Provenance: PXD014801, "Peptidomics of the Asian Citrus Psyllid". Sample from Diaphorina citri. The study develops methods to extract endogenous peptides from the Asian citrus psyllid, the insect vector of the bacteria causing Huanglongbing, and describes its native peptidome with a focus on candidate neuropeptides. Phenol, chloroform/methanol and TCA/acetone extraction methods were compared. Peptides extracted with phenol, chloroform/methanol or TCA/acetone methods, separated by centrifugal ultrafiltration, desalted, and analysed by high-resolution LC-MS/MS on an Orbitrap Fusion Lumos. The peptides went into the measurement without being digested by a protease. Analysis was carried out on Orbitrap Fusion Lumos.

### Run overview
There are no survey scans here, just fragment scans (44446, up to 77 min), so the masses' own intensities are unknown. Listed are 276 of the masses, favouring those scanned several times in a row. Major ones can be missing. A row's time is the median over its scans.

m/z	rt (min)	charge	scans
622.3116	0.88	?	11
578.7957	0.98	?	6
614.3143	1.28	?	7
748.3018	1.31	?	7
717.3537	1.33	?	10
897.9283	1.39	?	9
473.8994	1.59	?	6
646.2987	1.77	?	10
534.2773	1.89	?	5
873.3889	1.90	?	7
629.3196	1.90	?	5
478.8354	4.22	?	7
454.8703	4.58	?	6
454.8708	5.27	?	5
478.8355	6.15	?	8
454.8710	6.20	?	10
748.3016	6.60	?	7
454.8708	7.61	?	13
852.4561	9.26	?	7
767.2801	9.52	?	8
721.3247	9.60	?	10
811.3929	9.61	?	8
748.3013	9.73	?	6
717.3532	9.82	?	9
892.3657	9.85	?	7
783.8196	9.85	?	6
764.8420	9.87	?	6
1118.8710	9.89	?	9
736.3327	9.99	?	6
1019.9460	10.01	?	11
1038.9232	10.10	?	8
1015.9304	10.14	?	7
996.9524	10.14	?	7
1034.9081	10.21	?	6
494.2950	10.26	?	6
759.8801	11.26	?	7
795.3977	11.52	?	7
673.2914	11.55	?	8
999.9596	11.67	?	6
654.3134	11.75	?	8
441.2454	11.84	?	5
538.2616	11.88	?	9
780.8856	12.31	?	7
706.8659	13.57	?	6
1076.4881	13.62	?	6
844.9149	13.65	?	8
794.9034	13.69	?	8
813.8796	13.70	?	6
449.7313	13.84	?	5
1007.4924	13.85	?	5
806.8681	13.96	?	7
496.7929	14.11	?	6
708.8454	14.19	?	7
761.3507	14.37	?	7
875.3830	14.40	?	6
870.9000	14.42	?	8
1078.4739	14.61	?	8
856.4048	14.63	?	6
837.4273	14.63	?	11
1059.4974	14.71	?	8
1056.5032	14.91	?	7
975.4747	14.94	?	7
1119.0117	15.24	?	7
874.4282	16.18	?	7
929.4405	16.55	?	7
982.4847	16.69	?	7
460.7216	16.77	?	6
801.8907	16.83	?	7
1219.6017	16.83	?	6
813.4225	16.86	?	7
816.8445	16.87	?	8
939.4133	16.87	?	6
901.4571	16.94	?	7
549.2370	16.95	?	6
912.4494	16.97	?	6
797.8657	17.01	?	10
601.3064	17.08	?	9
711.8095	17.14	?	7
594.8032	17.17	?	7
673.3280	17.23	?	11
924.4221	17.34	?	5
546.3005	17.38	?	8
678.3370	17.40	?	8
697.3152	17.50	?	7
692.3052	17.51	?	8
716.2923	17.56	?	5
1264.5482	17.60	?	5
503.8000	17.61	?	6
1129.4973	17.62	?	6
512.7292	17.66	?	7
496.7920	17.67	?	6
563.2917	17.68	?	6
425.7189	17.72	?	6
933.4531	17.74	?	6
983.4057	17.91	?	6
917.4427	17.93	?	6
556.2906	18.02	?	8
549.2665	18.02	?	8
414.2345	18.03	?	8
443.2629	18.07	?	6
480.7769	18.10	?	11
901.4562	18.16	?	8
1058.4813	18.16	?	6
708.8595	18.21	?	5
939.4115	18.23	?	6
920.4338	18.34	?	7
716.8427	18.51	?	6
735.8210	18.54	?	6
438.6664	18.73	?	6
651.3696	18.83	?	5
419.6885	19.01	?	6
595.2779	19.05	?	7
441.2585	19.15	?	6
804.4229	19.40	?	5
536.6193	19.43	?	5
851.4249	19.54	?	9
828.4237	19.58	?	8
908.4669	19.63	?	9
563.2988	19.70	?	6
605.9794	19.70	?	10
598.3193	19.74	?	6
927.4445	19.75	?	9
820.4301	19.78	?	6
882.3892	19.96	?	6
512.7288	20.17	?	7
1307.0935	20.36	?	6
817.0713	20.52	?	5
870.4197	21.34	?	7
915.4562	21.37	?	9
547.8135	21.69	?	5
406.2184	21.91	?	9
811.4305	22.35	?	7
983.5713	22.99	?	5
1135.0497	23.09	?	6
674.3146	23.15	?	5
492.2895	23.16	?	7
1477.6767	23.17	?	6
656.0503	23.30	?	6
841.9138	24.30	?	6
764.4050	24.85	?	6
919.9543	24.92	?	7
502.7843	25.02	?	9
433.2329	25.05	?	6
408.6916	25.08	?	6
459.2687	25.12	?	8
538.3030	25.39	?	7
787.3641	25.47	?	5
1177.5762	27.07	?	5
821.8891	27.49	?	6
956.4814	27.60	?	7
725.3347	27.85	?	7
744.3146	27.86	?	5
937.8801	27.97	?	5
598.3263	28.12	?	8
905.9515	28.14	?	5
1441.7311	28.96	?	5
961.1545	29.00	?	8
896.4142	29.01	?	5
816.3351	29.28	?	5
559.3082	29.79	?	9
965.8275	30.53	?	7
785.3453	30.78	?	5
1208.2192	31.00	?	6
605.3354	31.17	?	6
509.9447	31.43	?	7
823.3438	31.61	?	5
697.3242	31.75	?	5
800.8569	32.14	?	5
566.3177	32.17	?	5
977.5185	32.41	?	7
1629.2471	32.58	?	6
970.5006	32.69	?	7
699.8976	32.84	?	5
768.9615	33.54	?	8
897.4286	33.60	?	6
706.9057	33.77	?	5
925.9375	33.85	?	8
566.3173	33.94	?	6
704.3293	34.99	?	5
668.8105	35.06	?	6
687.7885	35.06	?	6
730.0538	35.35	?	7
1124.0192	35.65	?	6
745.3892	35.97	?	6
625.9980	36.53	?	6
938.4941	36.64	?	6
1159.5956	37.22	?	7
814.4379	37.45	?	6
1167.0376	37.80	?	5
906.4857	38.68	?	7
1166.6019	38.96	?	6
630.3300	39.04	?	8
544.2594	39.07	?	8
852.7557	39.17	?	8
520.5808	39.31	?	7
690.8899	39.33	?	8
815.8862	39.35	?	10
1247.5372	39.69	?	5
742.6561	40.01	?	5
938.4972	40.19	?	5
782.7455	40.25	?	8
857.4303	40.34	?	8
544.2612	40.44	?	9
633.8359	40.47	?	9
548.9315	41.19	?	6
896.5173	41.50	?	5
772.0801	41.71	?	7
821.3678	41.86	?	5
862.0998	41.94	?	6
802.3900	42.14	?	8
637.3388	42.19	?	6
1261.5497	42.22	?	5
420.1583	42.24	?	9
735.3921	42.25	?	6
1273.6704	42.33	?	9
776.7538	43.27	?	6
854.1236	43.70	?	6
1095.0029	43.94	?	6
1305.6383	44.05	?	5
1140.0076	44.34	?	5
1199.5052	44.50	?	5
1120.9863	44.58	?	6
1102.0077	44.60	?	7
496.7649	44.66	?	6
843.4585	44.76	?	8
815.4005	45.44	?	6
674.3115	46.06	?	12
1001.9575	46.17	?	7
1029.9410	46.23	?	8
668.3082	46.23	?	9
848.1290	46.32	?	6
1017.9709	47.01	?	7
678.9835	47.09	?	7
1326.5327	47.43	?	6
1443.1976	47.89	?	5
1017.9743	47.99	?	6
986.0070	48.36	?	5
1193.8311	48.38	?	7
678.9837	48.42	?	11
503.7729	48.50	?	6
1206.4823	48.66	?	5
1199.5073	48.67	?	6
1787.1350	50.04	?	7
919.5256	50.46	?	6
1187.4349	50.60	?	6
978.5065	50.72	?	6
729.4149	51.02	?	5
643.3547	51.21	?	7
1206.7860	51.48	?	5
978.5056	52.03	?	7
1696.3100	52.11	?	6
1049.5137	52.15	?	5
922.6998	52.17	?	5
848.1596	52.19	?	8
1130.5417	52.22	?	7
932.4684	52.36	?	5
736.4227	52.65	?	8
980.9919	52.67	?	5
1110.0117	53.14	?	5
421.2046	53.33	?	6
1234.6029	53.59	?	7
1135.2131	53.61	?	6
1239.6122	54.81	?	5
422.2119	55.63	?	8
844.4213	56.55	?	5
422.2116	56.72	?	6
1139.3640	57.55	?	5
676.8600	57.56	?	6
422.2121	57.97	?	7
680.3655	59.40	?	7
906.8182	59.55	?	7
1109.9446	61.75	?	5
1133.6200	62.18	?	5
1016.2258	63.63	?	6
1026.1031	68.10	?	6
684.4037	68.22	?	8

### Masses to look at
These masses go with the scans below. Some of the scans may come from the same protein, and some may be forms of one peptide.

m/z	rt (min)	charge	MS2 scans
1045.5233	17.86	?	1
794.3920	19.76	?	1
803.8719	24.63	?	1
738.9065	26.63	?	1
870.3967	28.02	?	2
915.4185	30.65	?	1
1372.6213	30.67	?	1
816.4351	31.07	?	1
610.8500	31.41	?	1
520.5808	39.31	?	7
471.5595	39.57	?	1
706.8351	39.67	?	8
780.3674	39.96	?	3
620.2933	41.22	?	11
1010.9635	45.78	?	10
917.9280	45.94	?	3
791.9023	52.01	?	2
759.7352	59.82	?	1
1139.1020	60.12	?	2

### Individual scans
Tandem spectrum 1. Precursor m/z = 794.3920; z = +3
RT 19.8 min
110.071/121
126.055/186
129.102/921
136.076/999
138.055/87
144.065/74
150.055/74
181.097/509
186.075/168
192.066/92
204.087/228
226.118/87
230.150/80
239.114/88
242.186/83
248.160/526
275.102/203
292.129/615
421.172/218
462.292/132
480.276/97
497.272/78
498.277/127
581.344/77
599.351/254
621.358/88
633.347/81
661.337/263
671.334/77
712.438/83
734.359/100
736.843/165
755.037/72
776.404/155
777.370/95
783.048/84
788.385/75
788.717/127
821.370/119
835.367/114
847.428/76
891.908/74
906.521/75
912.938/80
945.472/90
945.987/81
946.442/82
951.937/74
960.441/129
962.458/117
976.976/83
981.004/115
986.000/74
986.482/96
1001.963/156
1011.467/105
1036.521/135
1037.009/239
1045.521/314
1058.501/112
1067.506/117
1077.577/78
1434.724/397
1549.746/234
Assignments:
mz,ion
248.160,y_2
462.292,y_4
599.351,y_5
712.438,y_6
906.521,y_8
1077.577,y_10
981.004,y_19²⁺
1045.521,y_20²⁺
292.129,b_2
421.172,b_3
847.428,b_7
962.458,b_8
835.367,b_16²⁺
891.908,b_17²⁺
960.441,b_18²⁺
1067.506,b_20²⁺
230.150,y_2-H2O
581.344,y_5-H2O
1036.521,y_20-H2O²⁺
1037.009,y_20-NH3²⁺
275.102,b_2-NH3
1001.963,b_19-H2O²⁺
1058.501,b_20-H2O²⁺
788.385,precursor-H2O³⁺
788.717,precursor-NH3³⁺
239.114,internal HT
242.186,internal KL
110.071,immonium H
136.076,immonium Y
Potential peptides:
- YQEANKLDGNGNGNGHIHTIKT (firm, 99%)

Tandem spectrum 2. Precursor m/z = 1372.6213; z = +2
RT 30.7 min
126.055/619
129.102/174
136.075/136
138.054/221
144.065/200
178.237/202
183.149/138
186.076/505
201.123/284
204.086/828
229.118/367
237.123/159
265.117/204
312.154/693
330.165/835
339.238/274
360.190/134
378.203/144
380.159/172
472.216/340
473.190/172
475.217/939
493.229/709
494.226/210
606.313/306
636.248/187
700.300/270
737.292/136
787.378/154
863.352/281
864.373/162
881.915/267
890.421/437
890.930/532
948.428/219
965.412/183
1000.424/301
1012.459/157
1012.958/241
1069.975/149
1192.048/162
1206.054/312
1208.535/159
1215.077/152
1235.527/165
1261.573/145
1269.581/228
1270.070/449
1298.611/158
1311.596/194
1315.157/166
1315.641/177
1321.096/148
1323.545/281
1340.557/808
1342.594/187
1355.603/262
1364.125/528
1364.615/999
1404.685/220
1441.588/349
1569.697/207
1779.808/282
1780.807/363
Assignments:
mz,ion
472.216,y_4
700.300,y_6
863.352,y_7
1000.424,y_8
1340.557,y_11
1569.697,y_13
890.421,y_15²⁺
1012.459,y_17²⁺
1069.975,y_18²⁺
229.118,b_2
330.165,b_3
493.229,b_4
606.313,b_5
965.412,b_8
1404.685,b_12
1269.581,b_21²⁺
1323.545,y_11-NH3
881.915,y_15-NH3²⁺
312.154,b_3-H2O
475.217,b_4-H2O
1311.596,b_22-NH3²⁺
201.123,a_2
1364.125,precursor-NH3²⁺
237.123,internal TY-CO
265.117,internal TY
339.238,internal PIK
360.190,internal ITY-H2O
378.203,internal ITY
473.190,internal IDED
136.075,immonium Y
890.930,y_15²⁺ M+1
1012.958,y_17²⁺ M+1
1364.615,precursor-NH3²⁺ M+1
Potential peptides:
- DITYIDEDPIKTPNEHYNNHQTS (firm, 99%)

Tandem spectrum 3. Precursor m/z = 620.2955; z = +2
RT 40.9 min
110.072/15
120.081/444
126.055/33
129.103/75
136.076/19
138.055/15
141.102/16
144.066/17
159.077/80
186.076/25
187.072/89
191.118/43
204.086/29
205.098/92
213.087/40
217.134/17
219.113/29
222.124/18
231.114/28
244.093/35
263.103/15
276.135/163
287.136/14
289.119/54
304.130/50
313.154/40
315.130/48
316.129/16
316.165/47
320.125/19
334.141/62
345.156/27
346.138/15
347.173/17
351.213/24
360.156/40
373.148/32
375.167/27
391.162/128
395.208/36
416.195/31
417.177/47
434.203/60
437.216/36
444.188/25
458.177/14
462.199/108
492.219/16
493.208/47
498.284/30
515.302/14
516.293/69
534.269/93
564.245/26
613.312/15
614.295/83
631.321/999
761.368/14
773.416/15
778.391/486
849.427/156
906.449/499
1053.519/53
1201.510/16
Assignments:
mz,ion
437.216,y_3
534.269,y_4
631.321,y_5
316.165,y_5²⁺
778.391,y_6
849.427,y_7
906.449,y_8
1053.519,y_9
187.072,b_2
334.141,b_3
391.162,b_4
462.199,b_5
263.103,y_2-H2O
613.312,y_5-H2O
614.295,y_5-NH3
761.368,y_6-NH3
316.129,b_3-H2O
373.148,b_4-H2O
444.188,b_5-H2O
159.077,a_2
434.203,a_5
191.118,internal AF-CO
205.098,internal FG
219.113,internal AF
276.135,internal AFG
347.173,internal AFGA
351.213,internal PPR
498.284,internal FPPR
120.081,immonium F
Potential peptides:
- DAFGAFPPRFD (firm, 99%)

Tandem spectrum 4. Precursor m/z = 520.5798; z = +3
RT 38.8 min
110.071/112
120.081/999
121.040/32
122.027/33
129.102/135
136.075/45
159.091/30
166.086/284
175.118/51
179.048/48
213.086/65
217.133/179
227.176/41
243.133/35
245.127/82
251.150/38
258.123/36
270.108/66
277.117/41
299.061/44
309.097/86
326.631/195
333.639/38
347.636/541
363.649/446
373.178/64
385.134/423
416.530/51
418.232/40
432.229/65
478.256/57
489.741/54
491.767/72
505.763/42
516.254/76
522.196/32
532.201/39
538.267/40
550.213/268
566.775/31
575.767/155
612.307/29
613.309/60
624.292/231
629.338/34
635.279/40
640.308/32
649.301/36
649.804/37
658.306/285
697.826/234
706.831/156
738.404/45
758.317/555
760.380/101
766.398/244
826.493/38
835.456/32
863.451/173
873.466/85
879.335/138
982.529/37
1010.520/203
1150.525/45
Assignments:
mz,ion
166.086,y_1
550.213,y_5
658.306,y_11²⁺
706.831,y_12²⁺
245.127,b_2
760.380,b_6
873.466,b_7
1010.520,b_8
505.763,b_8²⁺
640.308,b_11²⁺
697.826,b_12²⁺
532.201,y_5-H2O
649.301,y_11-H2O²⁺
217.133,a_2
982.529,a_8
270.108,internal PDG
385.134,internal PDGD
516.254,internal PRFD
613.309,internal PPRFD
629.338,internal PRFDL
766.398,internal PRFDLH
110.071,immonium H
120.081,immonium F
649.804,y_11-H2O²⁺ M+1
Potential peptides:
- FPPRFDLHPDGDF (firm, 99%)

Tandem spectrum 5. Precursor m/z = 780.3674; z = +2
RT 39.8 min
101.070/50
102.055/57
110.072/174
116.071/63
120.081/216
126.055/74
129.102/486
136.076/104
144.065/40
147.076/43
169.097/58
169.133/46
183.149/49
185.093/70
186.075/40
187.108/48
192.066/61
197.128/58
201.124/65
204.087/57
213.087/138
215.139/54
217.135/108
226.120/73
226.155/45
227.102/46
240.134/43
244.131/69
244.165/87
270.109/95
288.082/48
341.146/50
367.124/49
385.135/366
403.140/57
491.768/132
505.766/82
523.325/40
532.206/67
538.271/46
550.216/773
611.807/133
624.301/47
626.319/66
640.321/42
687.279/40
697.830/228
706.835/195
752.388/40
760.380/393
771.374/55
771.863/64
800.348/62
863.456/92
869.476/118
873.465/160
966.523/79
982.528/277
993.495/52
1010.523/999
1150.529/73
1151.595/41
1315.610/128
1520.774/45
Same neutral mass as scan 4, at another charge. Shared peaks include that scan's b_6, b_7, b_8, b_8²⁺, b_11²⁺, b_12²⁺, y_5 and y_12²⁺.
Assignments:
mz,ion
550.216,y_5
687.279,y_6
1315.610,y_11
706.835,y_12²⁺
760.380,b_6
873.465,b_7
1010.523,b_8
505.766,b_8²⁺
611.807,b_10²⁺
640.321,b_11²⁺
697.830,b_12²⁺
532.206,y_5-H2O
993.495,b_8-NH3
217.135,a_2
982.528,a_8
771.863,precursor-NH3²⁺
185.093,internal PD-CO
213.087,internal PD
270.109,internal PDG
288.082,internal DGD
385.135,internal PDGD
110.072,immonium H
120.081,immonium F
Potential peptides:
- FPPRFDLHPDGDF (firm, 99%)

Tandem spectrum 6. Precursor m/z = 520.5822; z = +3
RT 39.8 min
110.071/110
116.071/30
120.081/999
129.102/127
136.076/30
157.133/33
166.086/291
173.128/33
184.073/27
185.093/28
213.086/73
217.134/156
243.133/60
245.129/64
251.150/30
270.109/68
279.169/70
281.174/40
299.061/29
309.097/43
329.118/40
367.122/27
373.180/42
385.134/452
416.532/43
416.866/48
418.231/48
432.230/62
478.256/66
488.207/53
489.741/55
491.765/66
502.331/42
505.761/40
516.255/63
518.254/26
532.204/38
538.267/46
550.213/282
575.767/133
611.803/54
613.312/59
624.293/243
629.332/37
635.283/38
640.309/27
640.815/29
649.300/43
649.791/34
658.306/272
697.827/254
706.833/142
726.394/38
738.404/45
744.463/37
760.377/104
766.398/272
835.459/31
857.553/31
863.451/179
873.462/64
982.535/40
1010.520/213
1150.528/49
Same neutral mass as scan 5, at another charge and at about the same time. Shared peaks include scan 5's b_7, b_8, b_8²⁺, b_10²⁺, b_11²⁺, b_12²⁺, y_5 and y_12²⁺.
Assignments:
mz,ion
166.086,y_1
550.213,y_5
658.306,y_11²⁺
706.833,y_12²⁺
245.129,b_2
760.377,b_6
873.462,b_7
1010.520,b_8
505.761,b_8²⁺
611.803,b_10²⁺
640.309,b_11²⁺
697.827,b_12²⁺
532.204,y_5-H2O
649.300,y_11-H2O²⁺
649.791,y_11-NH3²⁺
217.134,a_2
185.093,internal PD-CO
213.086,internal PD
251.150,internal LH
270.109,internal PDG
385.134,internal PDGD
516.255,internal PRFD
613.312,internal PPRFD
726.394,internal PPRFDL
766.398,internal PRFDLH
110.071,immonium H
120.081,immonium F
640.815,b_11²⁺ M+1
Potential peptides:
- FPPRFDLHPDGDF (firm, 99%)

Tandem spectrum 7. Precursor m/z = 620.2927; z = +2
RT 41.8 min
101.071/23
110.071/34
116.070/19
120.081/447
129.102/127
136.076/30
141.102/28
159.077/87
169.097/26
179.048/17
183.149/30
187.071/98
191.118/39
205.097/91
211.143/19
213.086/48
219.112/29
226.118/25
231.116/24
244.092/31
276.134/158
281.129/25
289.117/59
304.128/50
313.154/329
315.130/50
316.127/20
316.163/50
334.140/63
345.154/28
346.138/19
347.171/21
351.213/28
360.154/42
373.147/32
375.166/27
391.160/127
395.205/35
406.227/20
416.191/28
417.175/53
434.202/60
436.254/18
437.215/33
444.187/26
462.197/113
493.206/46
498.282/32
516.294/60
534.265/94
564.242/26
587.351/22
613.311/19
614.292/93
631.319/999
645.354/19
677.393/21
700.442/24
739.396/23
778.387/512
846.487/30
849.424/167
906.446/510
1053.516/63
Same precursor as scan 3. Shared peaks include that scan's y_3, y_4, y_5, y_5²⁺, y_6, y_7, y_8 and y_9.
Assignments:
mz,ion
437.215,y_3
534.265,y_4
631.319,y_5
316.163,y_5²⁺
778.387,y_6
849.424,y_7
906.446,y_8
1053.516,y_9
187.071,b_2
334.140,b_3
391.160,b_4
462.197,b_5
613.311,y_5-H2O
614.292,y_5-NH3
316.127,b_3-H2O
373.147,b_4-H2O
444.187,b_5-H2O
159.077,a_2
434.202,a_5
191.118,internal AF-CO
205.097,internal FG
219.112,internal AF
276.134,internal AFG
347.171,internal AFGA
351.213,internal PPR
498.282,internal FPPR
120.081,immonium F
Potential peptides:
- DAFGAFPPRFD (firm, 99%)

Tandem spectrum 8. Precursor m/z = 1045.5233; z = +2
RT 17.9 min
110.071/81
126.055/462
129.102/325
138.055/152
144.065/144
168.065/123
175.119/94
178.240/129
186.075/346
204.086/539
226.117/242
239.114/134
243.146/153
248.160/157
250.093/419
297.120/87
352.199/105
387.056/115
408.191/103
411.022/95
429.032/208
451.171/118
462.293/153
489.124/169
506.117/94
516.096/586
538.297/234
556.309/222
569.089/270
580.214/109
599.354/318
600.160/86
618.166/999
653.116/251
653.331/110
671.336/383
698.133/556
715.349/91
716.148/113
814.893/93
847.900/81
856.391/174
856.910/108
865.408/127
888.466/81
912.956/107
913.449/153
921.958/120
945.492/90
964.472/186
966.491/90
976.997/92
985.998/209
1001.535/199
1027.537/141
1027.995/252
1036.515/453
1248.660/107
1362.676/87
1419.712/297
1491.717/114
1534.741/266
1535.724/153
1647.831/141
Relative to scan 1, the neutral mass is about 291.12 Da lighter. Shared peaks include that scan's y_2, y_4 and y_5. Shifted by that mass, divided by the ion's charge: scan 1's b_7 to 556.309 (b_5 here), b_8 to 671.336 (b_6 here), b_18²⁺ to 814.893 (b_16²⁺ here), b_20²⁺ to 921.958 (b_18²⁺ here).
Assignments:
mz,ion
248.160,y_2
462.293,y_4
599.354,y_5
1248.660,y_12
1362.676,y_13
1419.712,y_14
1534.741,y_15
1647.831,y_16
888.466,y_17²⁺
945.492,y_18²⁺
556.309,b_5
671.336,b_6
1491.717,b_15
814.893,b_16²⁺
865.408,b_17²⁺
921.958,b_18²⁺
985.998,b_19²⁺
297.120,b_3-H2O
538.297,b_5-H2O
653.331,b_6-H2O
856.391,b_17-H2O²⁺
912.956,b_18-H2O²⁺
913.449,b_18-NH3²⁺
976.997,b_19-H2O²⁺
1036.515,precursor-H2O²⁺
352.199,internal IHT
110.071,immonium H
Potential peptides:
- EANKLDGNGNGNGHIHTIKT (firm, 99%)

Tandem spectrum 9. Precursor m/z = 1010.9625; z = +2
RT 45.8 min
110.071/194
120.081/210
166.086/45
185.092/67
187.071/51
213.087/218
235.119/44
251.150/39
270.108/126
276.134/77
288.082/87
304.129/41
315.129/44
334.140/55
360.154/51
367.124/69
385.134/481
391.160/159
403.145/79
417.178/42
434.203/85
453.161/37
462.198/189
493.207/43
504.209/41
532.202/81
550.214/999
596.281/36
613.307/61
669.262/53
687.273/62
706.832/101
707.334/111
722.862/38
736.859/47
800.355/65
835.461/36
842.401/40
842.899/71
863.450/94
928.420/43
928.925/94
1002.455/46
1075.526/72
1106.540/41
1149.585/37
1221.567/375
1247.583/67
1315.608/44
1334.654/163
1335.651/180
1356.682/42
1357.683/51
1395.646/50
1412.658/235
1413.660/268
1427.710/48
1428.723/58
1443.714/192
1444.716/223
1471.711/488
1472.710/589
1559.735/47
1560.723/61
Against scan 6, the neutral mass is about 461.19 Da heavier. The peaks in common include scan 6's y_1, y_5 and y_12²⁺. Moved by the same mass, divided by the ion's charge: scan 6's b_6 to 1221.567 (b_11 here), b_7 to 1334.654 (b_12 here), b_8 to 1471.711 (b_13 here), b_10²⁺ to 842.401 (b_15²⁺ here), b_12²⁺ to 928.420 (b_17²⁺ here).
Assignments:
mz,ion
166.086,y_1
453.161,y_4
550.214,y_5
687.273,y_6
800.355,y_7
1315.608,y_11
1412.658,y_12
706.832,y_12²⁺
1559.735,y_13
187.071,b_2
334.140,b_3
391.160,b_4
462.198,b_5
1106.540,b_10
1221.567,b_11
1334.654,b_12
1471.711,b_13
842.401,b_15²⁺
928.420,b_17²⁺
532.202,y_5-H2O
669.262,y_6-H2O
434.203,a_5
1443.714,a_13
1002.455,precursor-NH3²⁺
185.092,internal PD-CO
213.087,internal PD
235.119,internal HP
251.150,internal LH
270.108,internal PDG
276.134,internal AFG
288.082,internal DGD
385.134,internal PDGD
613.307,internal PPRFD
110.071,immonium H
120.081,immonium F
707.334,y_12²⁺ M+1
842.899,b_15²⁺ M+1
928.925,b_17²⁺ M+1
1335.651,b_12 M+1
1413.660,y_12 M+1
1444.716,a_13 M+1
1472.710,b_13 M+1
Potential peptides:
- DAFGAFPPRFDLHPDGDF (firm, 99%)

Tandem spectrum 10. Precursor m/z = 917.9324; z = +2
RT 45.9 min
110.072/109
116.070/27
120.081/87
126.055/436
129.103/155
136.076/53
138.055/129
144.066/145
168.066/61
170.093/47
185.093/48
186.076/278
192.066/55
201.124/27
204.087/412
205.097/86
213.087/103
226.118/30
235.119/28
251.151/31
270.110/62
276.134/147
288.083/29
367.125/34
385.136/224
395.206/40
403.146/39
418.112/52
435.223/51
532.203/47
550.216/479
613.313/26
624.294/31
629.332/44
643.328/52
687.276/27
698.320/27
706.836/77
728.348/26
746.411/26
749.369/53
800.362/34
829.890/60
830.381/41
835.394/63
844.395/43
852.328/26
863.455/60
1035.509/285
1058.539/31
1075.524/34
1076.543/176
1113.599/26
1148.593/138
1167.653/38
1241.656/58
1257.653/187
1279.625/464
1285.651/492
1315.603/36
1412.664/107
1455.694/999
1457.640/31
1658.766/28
Compared with scan 9, the neutral mass is about 186.06 Da lighter. Recurring here: that scan's y_5, y_6, y_7, y_11, y_12 and y_12²⁺. Moved by the same mass: scan 9's b_4 to 205.097 (b_2 here), b_5 to 276.134 (b_3 here), b_11 to 1035.509 (b_9 here), b_12 to 1148.593 (b_10 here), b_13 to 1285.651 (b_11 here).
Assignments:
mz,ion
550.216,y_5
687.276,y_6
800.362,y_7
1315.603,y_11
1412.664,y_12
706.836,y_12²⁺
844.395,y_15²⁺
205.097,b_2
276.134,b_3
1035.509,b_9
1148.593,b_10
1285.651,b_11
643.328,b_11²⁺
749.369,b_13²⁺
835.394,b_15²⁺
532.203,y_5-H2O
698.320,y_12-NH3²⁺
1257.653,a_11
270.110,internal PDG
288.083,internal DGD
385.136,internal PDGD
613.313,internal PPRFD
110.072,immonium H
120.081,immonium F
Potential peptides:
- FGAFPPRFDLHPDGDF (firm, 99%)

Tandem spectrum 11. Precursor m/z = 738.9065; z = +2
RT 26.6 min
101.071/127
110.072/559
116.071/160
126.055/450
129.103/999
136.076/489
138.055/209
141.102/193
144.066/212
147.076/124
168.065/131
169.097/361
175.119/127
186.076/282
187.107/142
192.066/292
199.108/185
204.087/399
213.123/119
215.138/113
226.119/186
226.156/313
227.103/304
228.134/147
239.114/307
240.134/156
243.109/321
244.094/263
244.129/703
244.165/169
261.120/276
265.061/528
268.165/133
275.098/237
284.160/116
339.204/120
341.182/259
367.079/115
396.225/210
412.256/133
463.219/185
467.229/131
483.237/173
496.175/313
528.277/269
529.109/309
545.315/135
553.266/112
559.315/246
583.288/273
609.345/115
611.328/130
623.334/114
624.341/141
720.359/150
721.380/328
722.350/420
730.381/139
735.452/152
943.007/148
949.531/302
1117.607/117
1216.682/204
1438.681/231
Assignments:
mz,ion
261.120,y_2
528.277,y_5
239.114,b_2
483.237,b_4
611.328,b_5
949.531,b_9
1117.607,b_11
559.315,b_11²⁺
1216.682,b_12
243.109,y_2-H2O
244.094,y_2-NH3
730.381,precursor-NH3²⁺
101.071,immonium Q
110.072,immonium H
Potential peptides:
- HTMIKPIGAPAVQN (good, 90%)

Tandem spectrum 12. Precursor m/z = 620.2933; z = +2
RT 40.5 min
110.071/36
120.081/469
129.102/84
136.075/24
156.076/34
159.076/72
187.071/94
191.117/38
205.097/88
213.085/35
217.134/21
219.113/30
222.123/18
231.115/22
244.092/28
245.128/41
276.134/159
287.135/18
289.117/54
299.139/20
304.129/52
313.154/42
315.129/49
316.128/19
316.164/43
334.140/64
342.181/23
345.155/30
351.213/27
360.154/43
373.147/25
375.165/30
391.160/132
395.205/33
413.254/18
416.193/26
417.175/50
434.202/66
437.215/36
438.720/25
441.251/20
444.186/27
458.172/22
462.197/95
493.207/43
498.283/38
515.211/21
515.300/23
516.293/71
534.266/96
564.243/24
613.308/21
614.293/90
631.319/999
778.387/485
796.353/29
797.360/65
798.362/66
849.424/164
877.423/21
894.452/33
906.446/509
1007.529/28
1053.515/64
The same precursor as scan 7. Shared peaks include that scan's y_3, y_4, y_5, y_5²⁺, y_6, y_7, y_8 and y_9.
Assignments:
mz,ion
437.215,y_3
534.266,y_4
631.319,y_5
316.164,y_5²⁺
778.387,y_6
849.424,y_7
906.446,y_8
1053.515,y_9
187.071,b_2
334.140,b_3
391.160,b_4
462.197,b_5
613.308,y_5-H2O
614.293,y_5-NH3
316.128,b_3-H2O
373.147,b_4-H2O
444.186,b_5-H2O
159.076,a_2
434.202,a_5
191.117,internal AF-CO
205.097,internal FG
217.134,internal FP-CO
219.113,internal AF
245.128,internal FP
276.134,internal AFG
342.181,internal FPP
351.213,internal PPR
498.283,internal FPPR
120.081,immonium F
Potential peptides:
- DAFGAFPPRFD (firm, 98%)

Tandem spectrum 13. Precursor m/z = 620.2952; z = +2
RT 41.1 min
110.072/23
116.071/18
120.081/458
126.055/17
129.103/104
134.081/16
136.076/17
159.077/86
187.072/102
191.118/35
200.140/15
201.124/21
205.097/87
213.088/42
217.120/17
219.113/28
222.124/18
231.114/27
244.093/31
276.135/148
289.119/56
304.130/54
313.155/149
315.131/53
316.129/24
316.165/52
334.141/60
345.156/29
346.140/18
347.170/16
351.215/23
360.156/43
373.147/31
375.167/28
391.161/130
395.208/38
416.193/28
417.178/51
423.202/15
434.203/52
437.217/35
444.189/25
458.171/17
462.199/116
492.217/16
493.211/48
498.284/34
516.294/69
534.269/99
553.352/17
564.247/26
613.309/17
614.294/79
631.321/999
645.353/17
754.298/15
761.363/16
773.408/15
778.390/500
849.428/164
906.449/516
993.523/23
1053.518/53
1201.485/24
The same precursor as scan 3 and at about the same time. Shared peaks include that scan's y_3, y_4, y_5, y_5²⁺, y_6, y_7, y_8 and y_9.
Assignments:
mz,ion
437.217,y_3
534.269,y_4
631.321,y_5
316.165,y_5²⁺
778.390,y_6
849.428,y_7
906.449,y_8
1053.518,y_9
187.072,b_2
334.141,b_3
391.161,b_4
462.199,b_5
613.309,y_5-H2O
614.294,y_5-NH3
761.363,y_6-NH3
316.129,b_3-H2O
373.147,b_4-H2O
444.189,b_5-H2O
159.077,a_2
434.203,a_5
191.118,internal AF-CO
205.097,internal FG
219.113,internal AF
276.135,internal AFG
347.170,internal AFGA
351.215,internal PPR
423.202,internal FGAF
498.284,internal FPPR
120.081,immonium F
Potential peptides:
- DAFGAFPPRFD (firm, 98%)

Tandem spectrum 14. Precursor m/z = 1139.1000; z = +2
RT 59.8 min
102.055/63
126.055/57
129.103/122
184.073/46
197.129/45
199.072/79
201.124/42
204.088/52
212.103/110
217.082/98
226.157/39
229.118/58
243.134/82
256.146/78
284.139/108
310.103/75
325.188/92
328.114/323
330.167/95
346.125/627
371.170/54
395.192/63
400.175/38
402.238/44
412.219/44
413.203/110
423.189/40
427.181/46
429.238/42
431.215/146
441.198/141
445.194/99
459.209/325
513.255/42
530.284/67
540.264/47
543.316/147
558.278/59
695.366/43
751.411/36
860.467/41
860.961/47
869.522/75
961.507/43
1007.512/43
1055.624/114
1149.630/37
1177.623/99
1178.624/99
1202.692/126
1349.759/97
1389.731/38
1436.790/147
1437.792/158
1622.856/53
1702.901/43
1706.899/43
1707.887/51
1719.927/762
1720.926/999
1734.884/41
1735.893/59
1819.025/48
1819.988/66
Assignments:
mz,ion
543.316,y_5
869.522,y_8
1055.624,y_10
1202.692,y_11
1349.759,y_12
1436.790,y_13
1719.927,y_15
860.467,y_15²⁺
217.082,b_2
346.125,b_3
459.209,b_4
558.278,b_5
1734.884,b_15
201.124,y_2-H2O
429.238,y_4-NH3
1702.901,y_15-NH3
199.072,b_2-H2O
328.114,b_3-H2O
441.198,b_4-H2O
540.264,b_5-H2O
102.055,a_1
431.215,a_4
530.284,a_5
1706.899,a_15
197.129,internal VP
212.103,internal PN
243.134,internal EI
256.146,internal PW-CO
284.139,internal PW
325.188,internal LPN
330.167,internal SEI
371.170,internal PWS
412.219,internal PNLS
860.961,y_15²⁺ M+1
1437.792,y_13 M+1
1707.887,a_15 M+1
1720.926,y_15 M+1
1735.893,b_15 M+1
Potential peptides:
- ESEIVPWSFFSVRGLPNLSL (firm, 99%)

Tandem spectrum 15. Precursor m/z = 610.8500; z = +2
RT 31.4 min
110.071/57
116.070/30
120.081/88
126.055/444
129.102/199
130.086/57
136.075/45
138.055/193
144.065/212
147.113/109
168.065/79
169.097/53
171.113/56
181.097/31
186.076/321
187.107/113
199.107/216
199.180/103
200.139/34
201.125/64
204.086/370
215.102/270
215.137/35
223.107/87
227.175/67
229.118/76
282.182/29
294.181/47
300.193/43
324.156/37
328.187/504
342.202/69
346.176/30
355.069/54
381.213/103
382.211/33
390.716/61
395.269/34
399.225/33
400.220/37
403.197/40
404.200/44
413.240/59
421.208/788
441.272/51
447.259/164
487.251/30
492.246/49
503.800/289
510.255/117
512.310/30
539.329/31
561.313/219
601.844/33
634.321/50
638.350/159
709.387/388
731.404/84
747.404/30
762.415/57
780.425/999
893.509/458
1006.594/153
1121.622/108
Assignments:
mz,ion
147.113,y_1
294.181,y_2
381.213,y_3
510.255,y_4
638.350,y_5
709.387,y_6
780.425,y_7
390.716,y_7²⁺
893.509,y_8
447.259,y_8²⁺
1006.594,y_9
503.800,y_9²⁺
1121.622,y_10
561.313,y_10²⁺
215.102,b_2
328.187,b_3
441.272,b_4
512.310,b_5
129.102,y_1-H2O
130.086,y_1-NH3
492.246,y_4-H2O
762.415,y_7-H2O
187.107,a_2
300.193,a_3
601.844,precursor-H2O²⁺
199.180,internal LL-CO
200.139,internal AK
201.125,internal DL-CO
227.175,internal LL
229.118,internal DL
342.202,internal DLL
400.220,internal AAKE
413.240,internal DLLA
120.081,immonium F
Potential peptides:
- VDLLAAKESFK (firm, 99%)

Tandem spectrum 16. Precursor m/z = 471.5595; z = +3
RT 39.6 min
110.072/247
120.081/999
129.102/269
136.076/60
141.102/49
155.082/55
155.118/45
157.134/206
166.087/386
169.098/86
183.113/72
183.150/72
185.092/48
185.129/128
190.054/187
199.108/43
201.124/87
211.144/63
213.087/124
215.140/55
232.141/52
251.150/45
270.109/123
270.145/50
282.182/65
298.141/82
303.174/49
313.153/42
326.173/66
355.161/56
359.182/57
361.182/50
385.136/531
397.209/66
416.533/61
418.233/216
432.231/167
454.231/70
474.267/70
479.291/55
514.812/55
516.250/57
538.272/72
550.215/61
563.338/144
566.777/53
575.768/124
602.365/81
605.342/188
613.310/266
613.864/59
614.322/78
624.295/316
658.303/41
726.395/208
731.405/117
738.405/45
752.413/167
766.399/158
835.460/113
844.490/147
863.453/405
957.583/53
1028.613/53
Compared with scan 4, the neutral mass is about 147.06 Da lighter. The peaks in common include scan 4's y_1, y_5 and y_11²⁺. Shifted by that mass, divided by the ion's charge: that scan's b_6 to 613.310 (b_5 here), b_7 to 726.395 (b_6 here), b_8 to 863.453 (b_7 here), b_8²⁺ to 432.231 (b_7²⁺ here), b_11²⁺ to 566.777 (b_10²⁺ here).
Assignments:
mz,ion
166.087,y_1
550.215,y_5
658.303,y_11²⁺
613.310,b_5
726.395,b_6
863.453,b_7
432.231,b_7²⁺
538.272,b_9²⁺
566.777,b_10²⁺
624.295,b_11²⁺
835.460,a_7
270.109,internal PDG
385.136,internal PDGD
766.399,internal PRFDLH
110.072,immonium H
120.081,immonium F
Potential peptides:
- PPRFDLHPDGDF (firm, 99%)

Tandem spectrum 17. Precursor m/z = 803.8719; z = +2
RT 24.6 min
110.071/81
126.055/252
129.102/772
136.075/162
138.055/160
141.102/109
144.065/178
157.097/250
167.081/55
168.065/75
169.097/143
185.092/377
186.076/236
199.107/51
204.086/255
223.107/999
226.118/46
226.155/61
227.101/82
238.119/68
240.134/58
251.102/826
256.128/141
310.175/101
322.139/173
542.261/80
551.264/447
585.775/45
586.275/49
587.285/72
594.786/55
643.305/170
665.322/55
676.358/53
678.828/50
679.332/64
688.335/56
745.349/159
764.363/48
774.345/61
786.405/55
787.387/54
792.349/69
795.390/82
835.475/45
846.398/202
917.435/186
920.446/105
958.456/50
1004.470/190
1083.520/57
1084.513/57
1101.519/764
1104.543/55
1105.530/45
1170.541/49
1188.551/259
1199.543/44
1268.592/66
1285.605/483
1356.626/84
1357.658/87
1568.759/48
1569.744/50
Assignments:
mz,ion
310.175,y_2
587.285,y_5
688.335,y_6
745.349,y_7
846.398,y_8
917.435,y_9
1004.470,y_10
1101.519,y_11
551.264,y_11²⁺
1188.551,y_12
1285.605,y_13
643.305,y_13²⁺
678.828,y_14²⁺
251.102,b_2
322.139,b_3
542.261,y_11-H2O²⁺
1170.541,y_12-H2O
585.775,y_12-H2O²⁺
223.107,a_2
141.102,internal AP-CO
157.097,internal PS-CO
167.081,internal PS-H2O
169.097,internal AP
185.092,internal PS
238.119,internal APS-H2O
256.128,internal APS
136.075,immonium Y
586.275,y_12-H2O²⁺ M+1
679.332,y_14²⁺ M+1
Potential peptides:
- SYAPSPSATGTGGYKY (firm, 99%)

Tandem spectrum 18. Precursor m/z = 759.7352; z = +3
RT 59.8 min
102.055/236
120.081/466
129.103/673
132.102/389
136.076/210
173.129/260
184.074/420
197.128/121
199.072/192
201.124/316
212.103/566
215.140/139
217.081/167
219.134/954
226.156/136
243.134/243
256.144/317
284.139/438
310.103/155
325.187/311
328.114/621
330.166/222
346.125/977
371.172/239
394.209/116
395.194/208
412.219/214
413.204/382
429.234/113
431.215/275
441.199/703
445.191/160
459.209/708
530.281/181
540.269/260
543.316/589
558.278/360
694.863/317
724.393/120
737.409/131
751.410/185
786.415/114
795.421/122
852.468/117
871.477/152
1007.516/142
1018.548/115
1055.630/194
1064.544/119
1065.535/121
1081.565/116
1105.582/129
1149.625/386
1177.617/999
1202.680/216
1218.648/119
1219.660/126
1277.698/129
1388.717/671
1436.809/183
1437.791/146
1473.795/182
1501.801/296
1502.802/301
Same neutral mass as scan 14, at another charge and at about the same time. The peaks in common include that scan's b_2, b_3, b_4, b_5, y_5, y_10 and y_11.
Assignments:
mz,ion
132.102,y_1
219.134,y_2
543.316,y_5
1055.630,y_10
1202.680,y_11
217.081,b_2
346.125,b_3
459.209,b_4
558.278,b_5
201.124,y_2-H2O
429.234,y_4-NH3
199.072,b_2-H2O
328.114,b_3-H2O
441.199,b_4-H2O
540.269,b_5-H2O
1064.544,b_19-H2O²⁺
102.055,a_1
431.215,a_4
530.281,a_5
197.128,internal VP
212.103,internal PN
215.140,internal EI-CO
243.134,internal EI
256.144,internal PW-CO
284.139,internal PW
325.187,internal LPN
330.166,internal SEI
371.172,internal PWS
412.219,internal PNLS
120.081,immonium F
Potential peptides:
- ESEIVPWSFFSVRGLPNLSL (firm, 99%)

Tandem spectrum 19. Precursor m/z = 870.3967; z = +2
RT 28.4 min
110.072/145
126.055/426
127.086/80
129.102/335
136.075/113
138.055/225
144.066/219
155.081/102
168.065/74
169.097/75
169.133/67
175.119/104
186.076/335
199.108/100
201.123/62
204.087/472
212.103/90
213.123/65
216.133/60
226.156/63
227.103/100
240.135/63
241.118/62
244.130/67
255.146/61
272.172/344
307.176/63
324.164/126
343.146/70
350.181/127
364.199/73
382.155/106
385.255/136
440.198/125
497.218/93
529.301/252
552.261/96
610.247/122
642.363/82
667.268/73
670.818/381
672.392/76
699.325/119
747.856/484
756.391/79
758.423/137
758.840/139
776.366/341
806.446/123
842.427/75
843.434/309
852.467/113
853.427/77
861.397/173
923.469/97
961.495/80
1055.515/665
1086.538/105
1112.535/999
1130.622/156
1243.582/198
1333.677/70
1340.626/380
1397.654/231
Assignments:
mz,ion
175.119,y_1
272.172,y_2
385.255,y_3
642.363,y_5
756.391,y_6
843.434,y_7
1055.515,y_9
1112.535,y_10
1243.582,y_11
1340.626,y_12
670.818,y_12²⁺
1397.654,y_13
699.325,y_13²⁺
747.856,y_14²⁺
776.366,y_15²⁺
343.146,b_4
497.218,b_6
255.146,y_2-NH3
382.155,b_5-H2O
610.247,b_7-H2O
667.268,b_8-H2O
861.397,precursor-H2O²⁺
127.086,internal GP-CO
155.081,internal GP
212.103,internal GPG
440.198,internal PGPMG
Potential peptides:
- GMGPGPMGPDSNQELPR (firm, 99%)

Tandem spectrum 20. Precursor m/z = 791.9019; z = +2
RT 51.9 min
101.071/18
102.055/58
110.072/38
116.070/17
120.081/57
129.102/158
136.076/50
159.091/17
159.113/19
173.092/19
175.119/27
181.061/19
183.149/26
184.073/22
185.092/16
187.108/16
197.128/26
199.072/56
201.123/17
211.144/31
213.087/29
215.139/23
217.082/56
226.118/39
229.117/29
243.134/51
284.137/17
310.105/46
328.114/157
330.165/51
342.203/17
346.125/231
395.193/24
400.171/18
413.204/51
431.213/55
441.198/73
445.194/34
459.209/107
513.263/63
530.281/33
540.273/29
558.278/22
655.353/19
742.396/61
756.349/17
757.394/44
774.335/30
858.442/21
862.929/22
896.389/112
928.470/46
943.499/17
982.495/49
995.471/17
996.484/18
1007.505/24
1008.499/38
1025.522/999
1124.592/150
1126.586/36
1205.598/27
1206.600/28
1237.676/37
Against scan 18, this peptide measures about 694.39 Da lighter. Recurring here: that scan's b_2, b_3, b_4 and b_5.
Assignments:
mz,ion
175.119,y_1
655.353,y_5
742.396,y_6
928.470,y_7
1025.522,y_8
513.263,y_8²⁺
1124.592,y_9
1237.676,y_10
217.082,b_2
346.125,b_3
459.209,b_4
558.278,b_5
1007.505,y_8-H2O
1008.499,y_8-NH3
199.072,b_2-H2O
328.114,b_3-H2O
441.198,b_4-H2O
102.055,a_1
431.213,a_4
530.281,a_5
159.113,internal SV-CO
187.108,internal SV
197.128,internal VP
215.139,internal EI-CO
243.134,internal EI
330.165,internal SEI
342.203,internal EIV
120.081,immonium F
159.091,immonium W
Potential peptides:
- ESEIVPWSFFSVR (firm, 99%)

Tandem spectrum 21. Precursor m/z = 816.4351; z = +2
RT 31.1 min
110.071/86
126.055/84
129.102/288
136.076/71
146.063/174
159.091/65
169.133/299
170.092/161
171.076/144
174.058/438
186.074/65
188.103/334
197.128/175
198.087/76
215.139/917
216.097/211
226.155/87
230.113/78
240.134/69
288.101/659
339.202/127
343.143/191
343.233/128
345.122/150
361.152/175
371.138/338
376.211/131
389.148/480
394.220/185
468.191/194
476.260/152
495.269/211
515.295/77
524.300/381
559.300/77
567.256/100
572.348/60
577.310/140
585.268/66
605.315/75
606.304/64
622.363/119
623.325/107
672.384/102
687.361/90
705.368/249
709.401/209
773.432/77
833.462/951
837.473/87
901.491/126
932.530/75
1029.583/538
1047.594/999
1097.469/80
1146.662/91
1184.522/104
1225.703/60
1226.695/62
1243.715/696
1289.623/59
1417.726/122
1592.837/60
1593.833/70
Assignments:
mz,ion
215.139,y_2
343.233,y_3
709.401,y_6
1047.594,y_9
524.300,y_9²⁺
1146.662,y_10
1243.715,y_11
622.363,y_11²⁺
174.058,b_1
288.101,b_2
389.148,b_3
585.268,b_5
1289.623,b_11
1417.726,b_12
197.128,y_2-H2O
932.530,y_8-H2O
1029.583,y_9-H2O
515.295,y_9-H2O²⁺
1225.703,y_11-H2O
1226.695,y_11-NH3
371.138,b_3-H2O
468.191,b_4-H2O
567.256,b_5-H2O
146.063,a_1
361.152,a_3
188.103,internal NT-CO
198.087,internal NT-H2O
216.097,internal NT
226.155,internal KP
230.113,internal TQ
339.202,internal PIQ
476.260,internal PIQH
495.269,internal HTQK
577.310,internal PIQHT
672.384,internal PVPIQH
705.368,internal PIQHTQ
110.071,immonium H
Potential peptides:
- [+42.0106]-MNTPVPIQHTQKPV (firm, 99%)

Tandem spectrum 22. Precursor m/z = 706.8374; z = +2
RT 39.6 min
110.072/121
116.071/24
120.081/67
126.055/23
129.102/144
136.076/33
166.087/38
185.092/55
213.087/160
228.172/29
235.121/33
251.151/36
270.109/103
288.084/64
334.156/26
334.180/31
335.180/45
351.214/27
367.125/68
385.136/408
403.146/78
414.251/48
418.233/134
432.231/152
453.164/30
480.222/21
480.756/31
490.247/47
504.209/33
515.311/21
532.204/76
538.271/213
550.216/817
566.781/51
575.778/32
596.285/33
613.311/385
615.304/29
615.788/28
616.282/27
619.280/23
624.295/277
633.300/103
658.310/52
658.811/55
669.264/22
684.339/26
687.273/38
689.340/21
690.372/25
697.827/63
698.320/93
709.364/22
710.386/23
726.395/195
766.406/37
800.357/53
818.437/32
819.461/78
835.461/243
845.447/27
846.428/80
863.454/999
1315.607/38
The same neutral mass as scan 16, in a different charge state and at about the same time. Recurring here: scan 16's b_7, b_7²⁺, b_9²⁺, b_10²⁺, b_11²⁺, y_1, y_5 and y_11²⁺.
Assignments:
mz,ion
166.087,y_1
453.164,y_4
550.216,y_5
687.273,y_6
800.357,y_7
1315.607,y_11
658.310,y_11²⁺
351.214,b_3
613.311,b_5
726.395,b_6
863.454,b_7
432.231,b_7²⁺
480.756,b_8²⁺
538.271,b_9²⁺
566.781,b_10²⁺
624.295,b_11²⁺
532.204,y_5-H2O
669.264,y_6-H2O
596.285,b_5-NH3
709.364,b_6-NH3
845.447,b_7-H2O
846.428,b_7-NH3
615.788,b_11-NH3²⁺
835.461,a_7
697.827,precursor-H2O²⁺
698.320,precursor-NH3²⁺
185.092,internal PD-CO
213.087,internal PD
235.121,internal HP
251.151,internal LH
270.109,internal PDG
288.084,internal DGD
385.136,internal PDGD
766.406,internal PRFDLH
110.072,immonium H
120.081,immonium F
658.811,y_11²⁺ M+1
Potential peptides:
- PPRFDLHPDGDF (firm, 99%)

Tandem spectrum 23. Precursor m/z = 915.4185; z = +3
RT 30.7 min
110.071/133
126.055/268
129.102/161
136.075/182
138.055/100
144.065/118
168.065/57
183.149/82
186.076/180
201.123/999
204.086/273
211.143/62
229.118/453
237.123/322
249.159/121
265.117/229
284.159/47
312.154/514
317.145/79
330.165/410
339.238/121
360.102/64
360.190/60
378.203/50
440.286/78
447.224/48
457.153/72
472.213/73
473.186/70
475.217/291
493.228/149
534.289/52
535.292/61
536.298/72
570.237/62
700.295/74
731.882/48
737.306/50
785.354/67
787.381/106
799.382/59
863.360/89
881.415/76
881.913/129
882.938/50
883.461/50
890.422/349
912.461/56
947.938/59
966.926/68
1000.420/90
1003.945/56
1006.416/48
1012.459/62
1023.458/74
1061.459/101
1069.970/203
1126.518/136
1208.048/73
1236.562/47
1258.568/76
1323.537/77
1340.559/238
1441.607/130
Same neutral mass as scan 2, in a different charge state and at about the same time. Shared peaks include scan 2's y_4, y_6, y_7, y_8, y_11, y_15²⁺, y_17²⁺ and y_18²⁺.
Assignments:
mz,ion
472.213,y_4
700.295,y_6
863.360,y_7
1000.420,y_8
1340.559,y_11
1441.607,y_12
785.354,y_13²⁺
890.422,y_15²⁺
947.938,y_16²⁺
1012.459,y_17²⁺
1069.970,y_18²⁺
1126.518,y_19²⁺
1208.048,y_20²⁺
1258.568,y_21²⁺
229.118,b_2
330.165,b_3
493.228,b_4
317.145,y_3-H2O
1323.537,y_11-NH3
881.415,y_15-H2O²⁺
881.913,y_15-NH3²⁺
1003.945,y_17-NH3²⁺
1061.459,y_18-NH3²⁺
312.154,b_3-H2O
475.217,b_4-H2O
799.382,b_14-H2O²⁺
201.123,a_2
183.149,internal PI-CO
211.143,internal PI
237.123,internal TY-CO
265.117,internal TY
339.238,internal PIK
360.102,internal DED
360.190,internal ITY-H2O
378.203,internal ITY
440.286,internal PIKT
457.153,internal DEDP
473.186,internal IDED
110.071,immonium H
136.075,immonium Y
Potential peptides:
- DITYIDEDPIKTPNEHYNNHQTS (firm, 99%)

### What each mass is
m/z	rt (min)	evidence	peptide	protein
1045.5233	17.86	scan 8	EANKLDGNGNGNGHIHTIKT	Neuropeptide CAP2b (A0A2U9PFP8)
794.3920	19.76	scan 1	YQEANKLDGNGNGNGHIHTIKT	Neuropeptide CAP2b (A0A2U9PFP8)
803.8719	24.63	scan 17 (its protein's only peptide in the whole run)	SYAPSPSATGTGGYKY	Cuticle protein 19.8-like isoform X1 (A0A1S3DMB4) (rests on one peptide)
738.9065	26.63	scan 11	HTMIKPIGAPAVQN	Uncharacterized protein LOC103521477 (A0A1S3DMH1)
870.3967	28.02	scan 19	GMGPGPMGPDSNQELPR	Uncharacterized protein LOC103521477 (A0A1S3DMH1)
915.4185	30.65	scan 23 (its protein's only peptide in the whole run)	DITYIDEDPIKTPNEHYNNHQTS	Calcium-transporting ATPase (A0A1S4ERF4) (rests on one peptide)
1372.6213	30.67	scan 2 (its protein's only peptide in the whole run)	DITYIDEDPIKTPNEHYNNHQTS	Calcium-transporting ATPase (A0A1S4ERF4) (rests on one peptide)
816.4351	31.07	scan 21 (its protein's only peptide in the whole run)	[+42.0106]-MNTPVPIQHTQKPV	Homeodomain-only protein (A0A1S3DGZ9) (rests on one peptide)
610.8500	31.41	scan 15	VDLLAAKESFK	Myosin heavy chain, muscle-like (A0A3Q0IZQ4)
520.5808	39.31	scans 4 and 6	FPPRFDLHPDGDF	Myosin heavy chain, muscle-like (A0A3Q0IZQ4)
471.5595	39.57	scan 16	PPRFDLHPDGDF	Myosin heavy chain, muscle-like (A0A3Q0IZQ4)
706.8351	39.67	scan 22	PPRFDLHPDGDF	Myosin heavy chain, muscle-like (A0A3Q0IZQ4)
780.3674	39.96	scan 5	FPPRFDLHPDGDF	Myosin heavy chain, muscle-like (A0A3Q0IZQ4)
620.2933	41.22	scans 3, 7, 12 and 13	DAFGAFPPRFD	Myosin heavy chain, muscle-like (A0A3Q0IZQ4)
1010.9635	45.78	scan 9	DAFGAFPPRFDLHPDGDF	Myosin heavy chain, muscle-like (A0A3Q0IZQ4)
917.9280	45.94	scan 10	FGAFPPRFDLHPDGDF	Myosin heavy chain, muscle-like (A0A3Q0IZQ4)
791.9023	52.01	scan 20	ESEIVPWSFFSVR	Neuropeptide CAP2b (A0A2U9PFP8)
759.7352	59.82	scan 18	ESEIVPWSFFSVRGLPNLSL	Neuropeptide CAP2b (A0A2U9PFP8)
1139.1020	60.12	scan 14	ESEIVPWSFFSVRGLPNLSL	Neuropeptide CAP2b (A0A2U9PFP8)

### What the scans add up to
- Scans 1, 8, 14, 18 and 20: 4 peptides of Neuropeptide CAP2b (A0A2U9PFP8). These scans cover residues 30-51 and 130-149 of its 189 residues.
- Scans 3, 4, 5, 6, 7, 9, 10, 12, 13, 15, 16 and 22: 6 peptides of Myosin heavy chain, muscle-like (LOC103512418, A0A3Q0IZQ4). These scans cover residues 168-178 and 1211-1228 of its 1228 residues.
- Scans 11 and 19: 2 peptides of Uncharacterized protein LOC103521477 (LOC103521477, A0A1S3DMH1). These scans cover residues 3-16 and 25-41 of its 178 residues.